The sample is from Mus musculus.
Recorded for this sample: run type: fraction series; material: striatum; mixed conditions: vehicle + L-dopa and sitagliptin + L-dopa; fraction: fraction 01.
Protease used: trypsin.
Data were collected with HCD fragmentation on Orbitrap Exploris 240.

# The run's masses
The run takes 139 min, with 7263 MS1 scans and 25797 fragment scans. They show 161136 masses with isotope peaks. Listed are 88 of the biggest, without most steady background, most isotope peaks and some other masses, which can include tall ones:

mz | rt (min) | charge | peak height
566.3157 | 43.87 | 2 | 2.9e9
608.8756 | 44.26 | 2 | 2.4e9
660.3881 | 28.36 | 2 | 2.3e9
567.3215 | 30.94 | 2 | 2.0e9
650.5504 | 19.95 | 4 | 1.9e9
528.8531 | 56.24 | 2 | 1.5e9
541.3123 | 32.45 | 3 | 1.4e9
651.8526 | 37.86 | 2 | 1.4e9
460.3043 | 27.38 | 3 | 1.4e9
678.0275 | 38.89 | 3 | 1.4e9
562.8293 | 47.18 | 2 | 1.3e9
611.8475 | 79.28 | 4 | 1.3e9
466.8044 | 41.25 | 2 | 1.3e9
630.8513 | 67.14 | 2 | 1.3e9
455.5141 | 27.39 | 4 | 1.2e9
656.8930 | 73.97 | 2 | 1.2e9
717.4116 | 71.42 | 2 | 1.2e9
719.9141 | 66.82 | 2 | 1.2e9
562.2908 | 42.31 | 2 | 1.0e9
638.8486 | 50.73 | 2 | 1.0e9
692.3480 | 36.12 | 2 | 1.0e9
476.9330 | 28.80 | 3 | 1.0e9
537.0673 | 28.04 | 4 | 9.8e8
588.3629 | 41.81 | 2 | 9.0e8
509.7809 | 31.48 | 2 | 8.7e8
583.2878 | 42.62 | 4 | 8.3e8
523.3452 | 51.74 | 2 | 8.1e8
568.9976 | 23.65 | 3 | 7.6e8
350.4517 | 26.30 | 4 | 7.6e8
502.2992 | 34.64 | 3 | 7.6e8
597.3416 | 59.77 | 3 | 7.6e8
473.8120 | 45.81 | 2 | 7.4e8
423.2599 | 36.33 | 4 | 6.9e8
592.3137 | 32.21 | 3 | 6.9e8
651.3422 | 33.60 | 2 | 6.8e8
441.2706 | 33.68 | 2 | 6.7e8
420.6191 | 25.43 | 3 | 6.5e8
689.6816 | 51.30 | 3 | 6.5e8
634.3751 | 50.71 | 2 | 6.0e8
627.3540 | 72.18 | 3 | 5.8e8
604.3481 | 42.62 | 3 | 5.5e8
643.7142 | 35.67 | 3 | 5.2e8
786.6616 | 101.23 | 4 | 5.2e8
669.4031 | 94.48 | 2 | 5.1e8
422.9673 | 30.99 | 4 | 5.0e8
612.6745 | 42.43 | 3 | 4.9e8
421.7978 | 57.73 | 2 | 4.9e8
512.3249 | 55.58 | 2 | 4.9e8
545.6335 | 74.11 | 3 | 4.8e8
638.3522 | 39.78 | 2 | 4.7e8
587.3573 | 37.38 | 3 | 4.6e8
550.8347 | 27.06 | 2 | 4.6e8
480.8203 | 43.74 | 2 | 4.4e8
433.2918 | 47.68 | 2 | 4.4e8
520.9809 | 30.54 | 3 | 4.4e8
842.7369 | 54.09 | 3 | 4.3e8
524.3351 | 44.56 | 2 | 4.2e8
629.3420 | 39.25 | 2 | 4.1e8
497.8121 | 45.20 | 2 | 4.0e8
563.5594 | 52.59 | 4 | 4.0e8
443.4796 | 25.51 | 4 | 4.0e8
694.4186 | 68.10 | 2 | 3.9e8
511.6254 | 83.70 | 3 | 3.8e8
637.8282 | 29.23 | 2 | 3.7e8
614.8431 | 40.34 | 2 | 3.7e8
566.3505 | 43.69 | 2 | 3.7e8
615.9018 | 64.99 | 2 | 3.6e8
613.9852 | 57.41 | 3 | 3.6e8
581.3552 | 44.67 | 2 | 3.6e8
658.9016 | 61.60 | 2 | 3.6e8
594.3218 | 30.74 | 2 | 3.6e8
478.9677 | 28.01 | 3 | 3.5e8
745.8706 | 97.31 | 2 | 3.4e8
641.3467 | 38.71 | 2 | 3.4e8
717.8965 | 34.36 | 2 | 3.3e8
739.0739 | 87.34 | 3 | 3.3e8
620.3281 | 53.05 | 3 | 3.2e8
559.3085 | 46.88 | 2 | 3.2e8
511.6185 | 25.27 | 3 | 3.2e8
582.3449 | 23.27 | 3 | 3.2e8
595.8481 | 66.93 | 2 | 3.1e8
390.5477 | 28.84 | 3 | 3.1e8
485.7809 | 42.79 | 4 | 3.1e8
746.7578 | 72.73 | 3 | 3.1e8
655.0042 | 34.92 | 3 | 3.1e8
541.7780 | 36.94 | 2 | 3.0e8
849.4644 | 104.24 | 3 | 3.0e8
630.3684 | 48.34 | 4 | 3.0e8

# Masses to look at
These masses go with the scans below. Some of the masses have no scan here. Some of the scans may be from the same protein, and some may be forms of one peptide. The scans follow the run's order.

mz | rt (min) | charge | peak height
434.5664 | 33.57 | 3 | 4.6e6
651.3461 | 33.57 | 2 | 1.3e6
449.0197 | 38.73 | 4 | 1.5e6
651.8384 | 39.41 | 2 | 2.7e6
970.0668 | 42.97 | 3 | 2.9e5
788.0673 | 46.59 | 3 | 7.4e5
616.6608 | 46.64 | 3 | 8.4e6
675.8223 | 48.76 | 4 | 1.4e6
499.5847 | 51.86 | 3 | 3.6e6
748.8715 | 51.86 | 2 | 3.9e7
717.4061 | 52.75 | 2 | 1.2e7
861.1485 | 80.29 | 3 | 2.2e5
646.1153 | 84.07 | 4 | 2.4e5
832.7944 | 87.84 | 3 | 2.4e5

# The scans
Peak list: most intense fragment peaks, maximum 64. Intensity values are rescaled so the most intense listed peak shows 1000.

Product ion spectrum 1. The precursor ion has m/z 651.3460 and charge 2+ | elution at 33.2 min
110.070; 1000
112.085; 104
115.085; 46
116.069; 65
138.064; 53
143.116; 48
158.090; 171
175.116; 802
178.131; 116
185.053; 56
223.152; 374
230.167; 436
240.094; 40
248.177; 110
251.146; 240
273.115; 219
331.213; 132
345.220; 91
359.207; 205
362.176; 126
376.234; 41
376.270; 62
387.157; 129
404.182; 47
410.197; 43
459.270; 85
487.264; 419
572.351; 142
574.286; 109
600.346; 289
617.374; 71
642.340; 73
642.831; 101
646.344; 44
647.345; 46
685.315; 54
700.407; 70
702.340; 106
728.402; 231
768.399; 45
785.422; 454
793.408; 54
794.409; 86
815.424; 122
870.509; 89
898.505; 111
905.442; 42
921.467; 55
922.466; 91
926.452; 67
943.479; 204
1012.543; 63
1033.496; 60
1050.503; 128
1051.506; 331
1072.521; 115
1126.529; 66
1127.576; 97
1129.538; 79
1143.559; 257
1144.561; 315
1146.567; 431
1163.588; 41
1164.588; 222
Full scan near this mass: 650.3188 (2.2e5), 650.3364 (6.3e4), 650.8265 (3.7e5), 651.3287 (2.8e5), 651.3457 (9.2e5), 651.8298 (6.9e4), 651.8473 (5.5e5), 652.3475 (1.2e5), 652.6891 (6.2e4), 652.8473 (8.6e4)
Peak annotations: [(112.09, "imm(R-NH3)"), (158.09, "y1-NH3"), (175.12, "y1"), (230.17, "tag ion"), (273.12, "y2-NH3"), (331.21, "a1"), (359.21, "b1"), (387.16, "y3-NH3"), (404.18, "y3"), (459.27, "a2"), (487.26, "b2"), (572.35, "a3"), (574.29, "y5"), (600.35, "b3"), (642.34, "prec-H2O++"), (642.83, "prec-NH3++"), (685.32, "y6-NH3"), (700.41, "a4"), (702.34, "y6"), (728.40, "b4"), (768.40, "b5-NH3"), (785.42, "b5"), (815.42, "y7"), (870.51, "a6"), (898.51, "b6"), (926.45, "y8-NH3"), (943.48, "y8"), (1012.54, "b7"), (1127.58, "b8")]
Interpretation: [TMT6plex]-EQLQGLNDR - 99%
Source protein: Alpha-internexin (Ina, P46660) (or a close relative)

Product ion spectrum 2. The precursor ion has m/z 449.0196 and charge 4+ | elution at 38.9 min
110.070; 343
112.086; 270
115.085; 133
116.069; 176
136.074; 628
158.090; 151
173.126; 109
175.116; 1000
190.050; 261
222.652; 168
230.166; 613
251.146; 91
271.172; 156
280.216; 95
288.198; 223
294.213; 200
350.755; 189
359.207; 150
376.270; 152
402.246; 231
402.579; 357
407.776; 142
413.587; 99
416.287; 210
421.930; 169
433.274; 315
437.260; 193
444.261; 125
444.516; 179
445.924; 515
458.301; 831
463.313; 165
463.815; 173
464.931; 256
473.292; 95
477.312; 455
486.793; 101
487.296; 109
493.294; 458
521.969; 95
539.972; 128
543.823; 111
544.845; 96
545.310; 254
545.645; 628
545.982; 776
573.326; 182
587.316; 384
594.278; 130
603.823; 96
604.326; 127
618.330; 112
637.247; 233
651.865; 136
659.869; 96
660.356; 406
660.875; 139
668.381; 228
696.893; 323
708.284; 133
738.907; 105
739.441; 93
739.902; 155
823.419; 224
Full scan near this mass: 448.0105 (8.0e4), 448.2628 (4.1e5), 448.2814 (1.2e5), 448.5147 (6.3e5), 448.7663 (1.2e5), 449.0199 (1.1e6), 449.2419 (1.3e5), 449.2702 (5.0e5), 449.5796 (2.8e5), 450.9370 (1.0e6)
Peak annotations: [(112.09, "imm(R-NH3)"), (136.07, "imm(Y)"), (158.09, "y1-NH3"), (175.12, "y1"), (230.17, "tag ion"), (271.17, "y2-NH3"), (288.20, "y2"), (294.21, "b1++"), (350.76, "b2++"), (407.78, "b3++"), (444.52, "prec-H2O++++"), (445.92, "b7+++"), (458.30, "y4"), (464.93, "b8+++"), (477.31, "b4-NH3++"), (573.33, "y5"), (603.82, "y10++"), (604.33, "y10++ isotope"), (659.87, "b7-NH3++"), (660.36, "y6"), (668.38, "b7++"), (696.89, "b8++"), (823.42, "y7")]
Interpretation: [TMT6plex]-K[TMT6plex]LNRYSDGLLR - 99%
Source protein: Leucine zipper putative tumor suppressor 1 (Lzts1, P60853)

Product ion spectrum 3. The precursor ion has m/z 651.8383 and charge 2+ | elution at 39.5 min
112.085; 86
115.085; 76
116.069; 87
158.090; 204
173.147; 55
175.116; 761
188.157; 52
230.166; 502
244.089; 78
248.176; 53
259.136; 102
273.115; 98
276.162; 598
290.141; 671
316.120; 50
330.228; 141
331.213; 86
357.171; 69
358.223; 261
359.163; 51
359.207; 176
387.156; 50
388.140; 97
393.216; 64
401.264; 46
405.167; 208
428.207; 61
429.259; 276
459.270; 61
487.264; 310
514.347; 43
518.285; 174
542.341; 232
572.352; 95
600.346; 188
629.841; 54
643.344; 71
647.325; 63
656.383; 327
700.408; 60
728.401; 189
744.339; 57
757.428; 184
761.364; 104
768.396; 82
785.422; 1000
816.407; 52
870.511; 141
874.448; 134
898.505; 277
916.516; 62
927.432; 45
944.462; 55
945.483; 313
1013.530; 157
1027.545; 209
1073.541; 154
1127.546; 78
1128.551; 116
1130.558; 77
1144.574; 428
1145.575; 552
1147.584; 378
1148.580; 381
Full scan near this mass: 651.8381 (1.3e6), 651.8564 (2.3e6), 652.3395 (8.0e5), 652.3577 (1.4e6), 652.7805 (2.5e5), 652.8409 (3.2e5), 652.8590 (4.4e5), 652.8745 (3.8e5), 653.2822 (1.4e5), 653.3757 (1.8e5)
Against scan 1, this peptide measures about 0.98 Da heavier. Shared peaks include scan 1's b1, b2, b3, b4, b5, b6 and y1. Shifted by that mass: scan 1's b7 to 1013.53, b8 to 1128.55, y3 to 405.17, y7 to 816.41, y8 to 944.46.
Peak annotations: [(112.09, "imm(R-NH3)"), (158.09, "y1-NH3"), (175.12, "y1"), (230.17, "tag ion"), (273.12, "y2-NH3"), (290.14, "y2"), (331.21, "a1"), (359.21, "b1"), (387.16, "y3-H2O"), (388.14, "y3-NH3"), (405.17, "y3"), (459.27, "a2"), (487.26, "b2"), (572.35, "a3"), (600.35, "b3"), (700.41, "a4"), (728.40, "b4"), (757.43, "a5"), (768.40, "b5-NH3"), (785.42, "b5"), (816.41, "y7"), (870.51, "a6"), (898.51, "b6"), (927.43, "y8-NH3"), (944.46, "y8"), (1013.53, "b7"), (1128.55, "b8")]
Interpretation: [TMT6plex]-EQLQGLN[Deamidated]DR - 99%
Source protein: Alpha-internexin (Ina, P46660) (or a close relative)

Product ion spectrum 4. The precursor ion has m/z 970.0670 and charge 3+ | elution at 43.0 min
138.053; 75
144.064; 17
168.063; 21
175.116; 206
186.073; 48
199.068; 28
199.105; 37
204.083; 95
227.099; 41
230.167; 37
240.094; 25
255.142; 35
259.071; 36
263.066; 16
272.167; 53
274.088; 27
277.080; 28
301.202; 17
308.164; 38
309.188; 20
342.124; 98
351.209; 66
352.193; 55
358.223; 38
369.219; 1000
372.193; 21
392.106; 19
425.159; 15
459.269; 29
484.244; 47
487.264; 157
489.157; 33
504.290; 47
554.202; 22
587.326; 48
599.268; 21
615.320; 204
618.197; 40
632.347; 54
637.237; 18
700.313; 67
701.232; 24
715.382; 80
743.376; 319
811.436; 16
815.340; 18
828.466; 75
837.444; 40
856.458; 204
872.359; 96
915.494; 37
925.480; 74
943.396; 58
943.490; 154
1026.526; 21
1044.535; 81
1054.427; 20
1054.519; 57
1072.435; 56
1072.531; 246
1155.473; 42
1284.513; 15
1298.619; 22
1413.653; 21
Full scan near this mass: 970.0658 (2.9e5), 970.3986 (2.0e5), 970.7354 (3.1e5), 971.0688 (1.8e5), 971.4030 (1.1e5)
Peak annotations: [(175.12, "y1"), (199.11, "int(EP-CO)"), (227.10, "int(EP)"), (230.17, "tag ion"), (255.14, "y2-NH3"), (259.07, "int(M[Oxidation]E-H2O)"), (263.07, "int(DM[Oxidation])"), (272.17, "y2"), (277.08, "int(M[Oxidation]E)"), (301.20, "b1"), (342.12, "int(PED)"), (351.21, "y3-H2O"), (352.19, "y3-NH3"), (358.22, "b2"), (369.22, "y3"), (392.11, "int(EDM[Oxidation])"), (425.16, "int(DDPP)"), (459.27, "a3"), (484.24, "y4"), (487.26, "b3"), (489.16, "int(PEDM[Oxidation])"), (587.33, "a4"), (599.27, "y5"), (615.32, "b4"), (618.20, "int(PEDM[Oxidation]E)"), (700.31, "y6"), (715.38, "a5"), (743.38, "b5"), (815.34, "y7"), (828.47, "a6"), (856.46, "b6"), (872.36, "y8"), (915.49, "a7"), (925.48, "b7-H2O"), (943.40, "y9"), (943.49, "b7"), (1044.54, "a8"), (1054.43, "y10-H2O"), (1054.52, "b8-H2O"), (1072.44, "y10"), (1072.53, "b8"), (1155.47, "y11-CH4SO"), (1284.51, "y12-CH4SO"), (1298.62, "b10"), (1413.65, "b11")]
Interpretation: [TMT6plex]-AGEQQLSEPEDM[Oxidation]EM[Oxidation]EAGDTDDPPR - 99%
Source protein: Ubiquitin carboxyl-terminal hydrolase 7 (Usp7, Q6A4J8)

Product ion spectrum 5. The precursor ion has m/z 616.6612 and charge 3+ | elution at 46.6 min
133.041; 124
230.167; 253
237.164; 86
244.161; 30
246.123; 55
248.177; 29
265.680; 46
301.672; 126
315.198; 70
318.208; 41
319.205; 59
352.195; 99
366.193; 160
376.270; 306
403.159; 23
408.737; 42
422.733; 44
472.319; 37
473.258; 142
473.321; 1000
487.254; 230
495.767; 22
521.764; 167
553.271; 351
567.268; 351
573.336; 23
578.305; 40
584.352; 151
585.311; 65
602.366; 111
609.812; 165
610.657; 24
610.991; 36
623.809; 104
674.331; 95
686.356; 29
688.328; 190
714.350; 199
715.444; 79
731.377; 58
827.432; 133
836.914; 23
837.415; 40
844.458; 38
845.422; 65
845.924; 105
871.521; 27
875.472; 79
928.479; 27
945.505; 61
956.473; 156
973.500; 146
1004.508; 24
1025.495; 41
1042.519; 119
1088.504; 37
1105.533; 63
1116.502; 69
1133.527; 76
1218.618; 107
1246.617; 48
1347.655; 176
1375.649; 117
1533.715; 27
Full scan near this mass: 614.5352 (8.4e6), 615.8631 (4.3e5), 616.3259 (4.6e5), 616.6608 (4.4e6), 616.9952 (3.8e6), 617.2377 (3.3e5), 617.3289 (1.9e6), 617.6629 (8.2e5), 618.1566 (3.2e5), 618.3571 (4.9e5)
Peak annotations: [(133.04, "imm(C(cam))"), (230.17, "tag ion"), (237.16, "y2++"), (244.16, "b2++"), (301.67, "b3++"), (366.19, "b4++"), (376.27, "y1"), (403.16, "int(LEC[Carbamidomethyl])"), (422.73, "b5++"), (473.32, "y2"), (487.25, "b6++"), (567.27, "b7++"), (584.35, "y3-H2O"), (585.31, "b3-NH3"), (602.37, "y3"), (610.66, "prec-H2O+++"), (610.99, "prec-NH3+++"), (623.81, "b8++"), (688.33, "b9++"), (714.35, "b4-NH3"), (715.44, "y4"), (731.38, "b4"), (827.43, "b5-NH3"), (844.46, "b5"), (875.47, "y5"), (945.51, "a6"), (956.47, "b6-NH3"), (973.50, "b6"), (1004.51, "y6"), (1105.53, "a7"), (1116.50, "b7-NH3"), (1133.53, "b7"), (1218.62, "a8"), (1246.62, "b8"), (1347.66, "a9"), (1375.65, "b9")]
Interpretation: [TMT6plex]-TRDELEC[Carbamidomethyl]LEPK[TMT6plex] - 99%
Source protein: Leucine zipper putative tumor suppressor 1 (Lzts1, P60853)

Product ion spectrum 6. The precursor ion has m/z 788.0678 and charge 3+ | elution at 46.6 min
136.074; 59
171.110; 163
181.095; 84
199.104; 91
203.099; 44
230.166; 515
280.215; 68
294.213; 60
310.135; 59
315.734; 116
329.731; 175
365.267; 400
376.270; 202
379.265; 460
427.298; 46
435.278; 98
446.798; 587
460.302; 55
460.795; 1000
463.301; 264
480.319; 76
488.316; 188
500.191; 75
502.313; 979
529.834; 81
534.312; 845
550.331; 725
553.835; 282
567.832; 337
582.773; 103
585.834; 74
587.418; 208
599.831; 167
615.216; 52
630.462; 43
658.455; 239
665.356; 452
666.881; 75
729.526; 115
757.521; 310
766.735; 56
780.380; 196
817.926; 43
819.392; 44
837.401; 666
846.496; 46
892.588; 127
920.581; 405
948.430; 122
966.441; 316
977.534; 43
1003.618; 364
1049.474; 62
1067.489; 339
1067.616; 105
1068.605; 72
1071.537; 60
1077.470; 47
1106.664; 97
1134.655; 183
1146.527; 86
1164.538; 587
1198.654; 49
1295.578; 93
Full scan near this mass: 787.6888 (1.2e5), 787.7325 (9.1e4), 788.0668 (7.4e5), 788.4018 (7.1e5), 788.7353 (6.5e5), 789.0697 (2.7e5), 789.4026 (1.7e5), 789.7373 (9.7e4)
Peak annotations: [(136.07, "imm(Y)"), (171.11, "int(AV)"), (181.10, "int(PT-H2O)"), (199.10, "int(PT)"), (230.17, "tag ion"), (294.21, "b1++"), (329.73, "b2++"), (376.27, "y1"), (379.27, "b3++"), (460.80, "b4++"), (463.30, "y2"), (500.19, "int(PTEGD)"), (534.31, "b5++"), (550.33, "y3"), (582.77, "y9++"), (587.42, "b1"), (599.83, "b6++"), (615.22, "int(PTEGDD)"), (630.46, "a2"), (658.46, "b2"), (665.36, "y4"), (729.53, "a3"), (757.52, "b3"), (766.74, "prec-CH4SO+++"), (780.38, "y5"), (819.39, "y6-H2O"), (837.40, "y6"), (892.59, "a4"), (920.58, "b4"), (948.43, "y7-H2O"), (966.44, "y7"), (1003.62, "b5-CH4SO"), (1049.47, "y8-H2O"), (1067.49, "y8"), (1067.62, "b5"), (1134.66, "b6-CH4SO"), (1146.53, "y9-H2O"), (1164.54, "y9"), (1198.65, "b6"), (1295.58, "y10")]
Interpretation: [TMT6plex]-K[TMT6plex]AVYM[Oxidation]MPTEGDDSSK[TMT6plex] - 99%
Source protein: Ubiquitin carboxyl-terminal hydrolase 7 (Usp7, Q6A4J8)

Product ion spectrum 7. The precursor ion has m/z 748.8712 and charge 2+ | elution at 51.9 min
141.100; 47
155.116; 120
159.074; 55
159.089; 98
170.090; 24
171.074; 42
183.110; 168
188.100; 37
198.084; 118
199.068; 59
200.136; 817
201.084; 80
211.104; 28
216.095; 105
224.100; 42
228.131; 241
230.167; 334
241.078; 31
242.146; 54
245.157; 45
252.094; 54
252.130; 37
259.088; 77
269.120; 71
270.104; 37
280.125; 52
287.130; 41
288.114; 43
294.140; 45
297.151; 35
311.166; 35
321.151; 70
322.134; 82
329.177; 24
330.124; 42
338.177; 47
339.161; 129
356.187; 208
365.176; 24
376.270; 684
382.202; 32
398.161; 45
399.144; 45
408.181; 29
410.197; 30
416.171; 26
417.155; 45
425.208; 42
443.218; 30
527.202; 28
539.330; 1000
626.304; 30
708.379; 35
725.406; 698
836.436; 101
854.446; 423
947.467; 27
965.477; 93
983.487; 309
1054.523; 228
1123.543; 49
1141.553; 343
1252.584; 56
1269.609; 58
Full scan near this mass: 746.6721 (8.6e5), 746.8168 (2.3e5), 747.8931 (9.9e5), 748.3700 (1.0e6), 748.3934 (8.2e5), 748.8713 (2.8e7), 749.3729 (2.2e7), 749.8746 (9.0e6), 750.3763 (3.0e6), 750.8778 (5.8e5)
Peak annotations: [(159.07, "int(SA)"), (159.09, "imm(W)"), (188.10, "int(QS-CO)"), (198.08, "int(QS-H2O)"), (200.14, "a2"), (201.08, "int(AE)"), (211.10, "b2-NH3"), (216.10, "int(QS)"), (228.13, "b2"), (230.17, "tag ion"), (241.08, "int(EE-H2O)"), (242.15, "int(LQ)"), (259.09, "int(EE)"), (269.12, "int(QSA-H2O)"), (270.10, "int(SAE-H2O)"), (287.13, "int(QSA)"), (288.11, "int(SAE)"), (311.17, "int(LQS-H2O)"), (329.18, "int(LQS)"), (330.12, "int(AEE)"), (338.18, "b3-H2O"), (339.16, "b3-NH3"), (356.19, "b3"), (376.27, "y1"), (416.17, "int(QSAE)"), (417.16, "int(SAEE)"), (425.21, "b4-H2O"), (443.22, "b4"), (539.33, "y2"), (626.30, "y8-H2O++"), (708.38, "y3-NH3"), (725.41, "y3"), (836.44, "y4-H2O"), (854.45, "y4"), (965.48, "y5-H2O"), (983.49, "y5"), (1054.52, "y6"), (1123.54, "y7-H2O"), (1141.55, "y7"), (1252.58, "y8-NH3"), (1269.61, "y8")]
Interpretation: NLQSAEEWYK[TMT6plex] - 99%
Source protein: Alpha-internexin (Ina, P46660)

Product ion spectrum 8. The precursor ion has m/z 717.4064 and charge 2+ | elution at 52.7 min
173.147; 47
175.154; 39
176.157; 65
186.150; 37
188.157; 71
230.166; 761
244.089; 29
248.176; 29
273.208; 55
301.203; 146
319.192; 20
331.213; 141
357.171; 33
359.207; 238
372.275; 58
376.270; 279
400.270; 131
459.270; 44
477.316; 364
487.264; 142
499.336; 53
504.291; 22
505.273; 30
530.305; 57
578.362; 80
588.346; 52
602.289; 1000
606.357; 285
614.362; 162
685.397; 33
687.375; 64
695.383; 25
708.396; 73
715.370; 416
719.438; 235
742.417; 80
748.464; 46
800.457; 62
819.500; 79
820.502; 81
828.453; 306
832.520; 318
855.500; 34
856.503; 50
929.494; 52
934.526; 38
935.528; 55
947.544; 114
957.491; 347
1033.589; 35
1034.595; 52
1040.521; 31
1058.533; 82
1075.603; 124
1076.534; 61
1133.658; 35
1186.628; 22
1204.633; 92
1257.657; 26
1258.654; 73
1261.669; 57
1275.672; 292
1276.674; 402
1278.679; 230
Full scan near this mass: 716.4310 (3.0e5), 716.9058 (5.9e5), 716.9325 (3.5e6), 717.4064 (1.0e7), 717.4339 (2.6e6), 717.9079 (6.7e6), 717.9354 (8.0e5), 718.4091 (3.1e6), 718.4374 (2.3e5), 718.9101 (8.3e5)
Peak annotations: [(230.17, "tag ion"), (244.09, "int(QD)"), (331.21, "a1"), (357.17, "int(QDL)"), (359.21, "b1"), (376.27, "y1"), (459.27, "a2"), (477.32, "y2"), (487.26, "b2"), (588.35, "y3-H2O"), (602.29, "b3"), (606.36, "y3"), (687.38, "a4"), (708.40, "prec-H2O++"), (715.37, "b4"), (719.44, "y4"), (800.46, "a5"), (828.45, "b5"), (832.52, "y5"), (929.49, "a6"), (947.54, "y6"), (957.49, "b6"), (1040.52, "b7-H2O"), (1058.53, "b7"), (1075.60, "y7")]
Interpretation: [TMT6plex]-EQDLLETK[TMT6plex] - 99%
Source protein: Leucine zipper putative tumor suppressor 1 (Lzts1, P60853)

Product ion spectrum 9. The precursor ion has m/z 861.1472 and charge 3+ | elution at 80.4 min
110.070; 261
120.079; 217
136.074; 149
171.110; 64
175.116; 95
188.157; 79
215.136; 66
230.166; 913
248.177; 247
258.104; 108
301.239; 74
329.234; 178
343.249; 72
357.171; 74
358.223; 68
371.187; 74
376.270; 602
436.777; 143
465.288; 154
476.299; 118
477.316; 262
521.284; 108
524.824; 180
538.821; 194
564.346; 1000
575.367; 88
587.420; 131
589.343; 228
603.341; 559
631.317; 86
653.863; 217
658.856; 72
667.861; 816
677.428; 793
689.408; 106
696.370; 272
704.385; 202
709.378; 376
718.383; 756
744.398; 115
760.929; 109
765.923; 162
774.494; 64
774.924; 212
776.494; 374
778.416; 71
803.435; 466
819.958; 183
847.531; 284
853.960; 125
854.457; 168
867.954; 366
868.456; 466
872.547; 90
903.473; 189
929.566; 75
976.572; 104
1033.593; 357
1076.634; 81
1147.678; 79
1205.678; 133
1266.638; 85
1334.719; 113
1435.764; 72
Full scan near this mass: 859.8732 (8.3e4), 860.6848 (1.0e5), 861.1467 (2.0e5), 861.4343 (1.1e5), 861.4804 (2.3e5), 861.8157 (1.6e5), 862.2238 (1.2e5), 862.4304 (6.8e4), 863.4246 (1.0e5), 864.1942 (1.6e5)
Peak annotations: [(120.08, "imm(F)"), (171.11, "int(LG)"), (215.14, "int(TL)"), (230.17, "tag ion"), (258.10, "int(GEA)"), (357.17, "int(GEAV)"), (371.19, "int(LGEA)"), (376.27, "y1"), (436.78, "b4++"), (465.29, "b5++"), (477.32, "y2"), (538.82, "b6++"), (564.35, "y3"), (587.42, "b1"), (603.34, "b7++"), (658.86, "b8-H2O++"), (667.86, "b8++"), (677.43, "y4"), (709.38, "b9-H2O++"), (718.38, "b9++"), (744.40, "y12-H2O++"), (765.92, "b10-H2O++"), (774.92, "b10++"), (776.49, "y5"), (803.44, "b11++"), (847.53, "y6"), (867.95, "b12++"), (868.46, "b12++ isotope"), (872.55, "b4"), (903.47, "b13++"), (929.57, "b5"), (976.57, "y7"), (1033.59, "y8"), (1076.63, "b6"), (1205.68, "b7"), (1334.72, "b8"), (1435.76, "b9")]
Interpretation: [TMT6plex]-K[TMT6plex]VGEGFEETLGEAVISTK[TMT6plex] - 50%; alternatively [TMT6plex]-K[TMT6plex]VGEGFEETLGEAVLSTK[TMT6plex] - 50%
Leucine and isoleucine cannot be told apart here.
Source protein: Alpha-internexin (Ina, P46660)

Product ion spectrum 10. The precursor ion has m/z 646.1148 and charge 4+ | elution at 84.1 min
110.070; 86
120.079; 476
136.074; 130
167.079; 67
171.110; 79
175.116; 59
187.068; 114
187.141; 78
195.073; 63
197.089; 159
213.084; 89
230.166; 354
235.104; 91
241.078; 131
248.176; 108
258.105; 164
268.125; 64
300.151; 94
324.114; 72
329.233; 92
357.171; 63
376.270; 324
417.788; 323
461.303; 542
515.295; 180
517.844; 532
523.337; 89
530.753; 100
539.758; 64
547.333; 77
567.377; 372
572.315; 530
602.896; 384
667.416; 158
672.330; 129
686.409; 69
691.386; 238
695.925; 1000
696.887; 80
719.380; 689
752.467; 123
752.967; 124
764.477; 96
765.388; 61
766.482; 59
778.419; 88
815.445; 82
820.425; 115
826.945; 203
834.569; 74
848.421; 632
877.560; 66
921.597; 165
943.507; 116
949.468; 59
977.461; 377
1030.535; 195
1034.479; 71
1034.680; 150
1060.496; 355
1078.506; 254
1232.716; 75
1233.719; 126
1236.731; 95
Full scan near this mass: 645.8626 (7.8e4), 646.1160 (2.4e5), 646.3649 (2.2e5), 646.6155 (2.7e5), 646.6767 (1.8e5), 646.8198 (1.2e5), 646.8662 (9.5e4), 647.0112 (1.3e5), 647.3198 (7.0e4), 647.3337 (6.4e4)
Peak annotations: [(120.08, "imm(F)"), (171.11, "int(LG)"), (187.07, "int(GE)"), (230.17, "tag ion"), (258.11, "int(GEA)"), (300.15, "int(LGE)"), (329.23, "b1"), (357.17, "int(GEAV)"), (376.27, "y1"), (417.79, "y3++"), (461.30, "y4++"), (515.30, "b3"), (517.84, "y5++"), (567.38, "y6++"), (572.32, "b4"), (602.90, "y7++"), (667.42, "y8++"), (691.39, "a5"), (695.93, "y9++"), (719.38, "b5"), (752.47, "y10++"), (752.97, "y10++ isotope"), (820.43, "a6"), (834.57, "y3"), (848.42, "b6"), (921.60, "y4"), (949.47, "a7"), (977.46, "b7"), (1034.68, "y5"), (1060.50, "b8-H2O"), (1078.51, "b8")]
Interpretation: [TMT6plex]-VGEGFEETLGEAVISTK[TMT6plex]K[TMT6plex] - 50%; alternatively [TMT6plex]-VGEGFEETLGEAVLSTK[TMT6plex]K[TMT6plex] - 50%
Leucine and isoleucine cannot be told apart here.
Source protein: Alpha-internexin (Ina, P46660)

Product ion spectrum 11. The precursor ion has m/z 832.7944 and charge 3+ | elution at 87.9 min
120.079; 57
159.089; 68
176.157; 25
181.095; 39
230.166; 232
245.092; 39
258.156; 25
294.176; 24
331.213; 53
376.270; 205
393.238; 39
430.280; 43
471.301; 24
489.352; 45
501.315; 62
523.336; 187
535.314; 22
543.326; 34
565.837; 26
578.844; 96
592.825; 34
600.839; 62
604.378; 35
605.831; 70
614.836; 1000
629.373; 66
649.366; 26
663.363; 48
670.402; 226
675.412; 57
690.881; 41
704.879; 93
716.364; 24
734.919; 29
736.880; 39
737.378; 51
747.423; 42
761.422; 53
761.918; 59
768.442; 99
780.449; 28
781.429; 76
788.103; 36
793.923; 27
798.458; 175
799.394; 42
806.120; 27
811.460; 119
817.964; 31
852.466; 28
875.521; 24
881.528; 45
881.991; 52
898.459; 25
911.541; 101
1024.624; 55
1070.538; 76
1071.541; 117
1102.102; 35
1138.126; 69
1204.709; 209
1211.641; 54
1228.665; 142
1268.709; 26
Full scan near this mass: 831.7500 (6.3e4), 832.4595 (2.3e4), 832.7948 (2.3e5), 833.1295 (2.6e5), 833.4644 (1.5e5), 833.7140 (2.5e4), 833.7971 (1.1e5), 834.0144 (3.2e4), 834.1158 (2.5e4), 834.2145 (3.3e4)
Peak annotations: [(120.08, "imm(F)"), (230.17, "tag ion"), (245.09, "int(PM[Oxidation])"), (331.21, "b1"), (376.27, "y1"), (393.24, "b5++"), (430.28, "b2"), (501.32, "b3"), (523.34, "y2"), (605.83, "b9-H2O++"), (614.84, "b9++"), (629.37, "b4"), (663.36, "b10++"), (670.40, "y3"), (736.88, "b11++"), (737.38, "b11++ isotope"), (768.44, "b5-NH3"), (780.45, "y4-H2O"), (781.43, "y4-NH3"), (798.46, "y4"), (811.46, "prec-CH4SO+++"), (881.53, "b6-NH3"), (911.54, "y5"), (1024.62, "y6"), (1204.71, "y8-CH4SO"), (1211.64, "b9-NH3"), (1228.67, "b9"), (1268.71, "y8")]
Interpretation: [TMT6plex]-TVAQRLNTDPM[Oxidation]LLQFFK[TMT6plex] - 99%
Source protein: Ubiquitin carboxyl-terminal hydrolase 7 (Usp7, Q6A4J8)

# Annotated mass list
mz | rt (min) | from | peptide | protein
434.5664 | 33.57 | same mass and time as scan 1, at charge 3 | [TMT6plex]-EQLQGLNDR | Ina (or a close relative)
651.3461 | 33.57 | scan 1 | [TMT6plex]-EQLQGLNDR | Ina (or a close relative)
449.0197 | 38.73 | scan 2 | [TMT6plex]-K[TMT6plex]LNRYSDGLLR | Lzts1
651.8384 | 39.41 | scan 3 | [TMT6plex]-EQLQGLN[Deamidated]DR | Ina (or a close relative)
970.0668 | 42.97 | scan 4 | [TMT6plex]-AGEQQLSEPEDM[Oxidation]EM[Oxidation]EAGDTDDPPR | Usp7
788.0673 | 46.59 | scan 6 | [TMT6plex]-K[TMT6plex]AVYM[Oxidation]MPTEGDDSSK[TMT6plex] | Usp7
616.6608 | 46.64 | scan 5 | [TMT6plex]-TRDELEC[Carbamidomethyl]LEPK[TMT6plex] | Lzts1
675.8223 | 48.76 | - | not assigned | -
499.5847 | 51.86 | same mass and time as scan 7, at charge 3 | NLQSAEEWYK[TMT6plex] | Ina
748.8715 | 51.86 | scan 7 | NLQSAEEWYK[TMT6plex] | Ina
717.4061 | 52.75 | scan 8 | [TMT6plex]-EQDLLETK[TMT6plex] | Lzts1
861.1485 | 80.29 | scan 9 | [TMT6plex]-K[TMT6plex]VGEGFEETLGEAVISTK[TMT6plex] (I or L uncertain) | Ina
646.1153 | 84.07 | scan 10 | [TMT6plex]-VGEGFEETLGEAVISTK[TMT6plex]K[TMT6plex] (I or L uncertain) | Ina
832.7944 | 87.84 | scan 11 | [TMT6plex]-TVAQRLNTDPM[Oxidation]LLQFFK[TMT6plex] | Usp7

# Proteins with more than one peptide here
- Scans 1, 3, 7, 9 and 10: 4 peptides of Alpha-internexin (Ina, P46660). These scans cover residues 96-104, 279-288 and 467-485 of its 501 residues. 1 of the peptides could also come from a close relative.
- Scans 2, 5 and 8: 3 peptides of Leucine zipper putative tumor suppressor 1 (Lzts1, P60853). These scans cover residues 33-43, 302-312 and 353-360 of its 599 residues.
- Scans 4, 6 and 11: 3 peptides of Ubiquitin carboxyl-terminal hydrolase 7 (Usp7, Q6A4J8). These scans cover residues 13-36, 241-255 and 826-842 of its 1103 residues.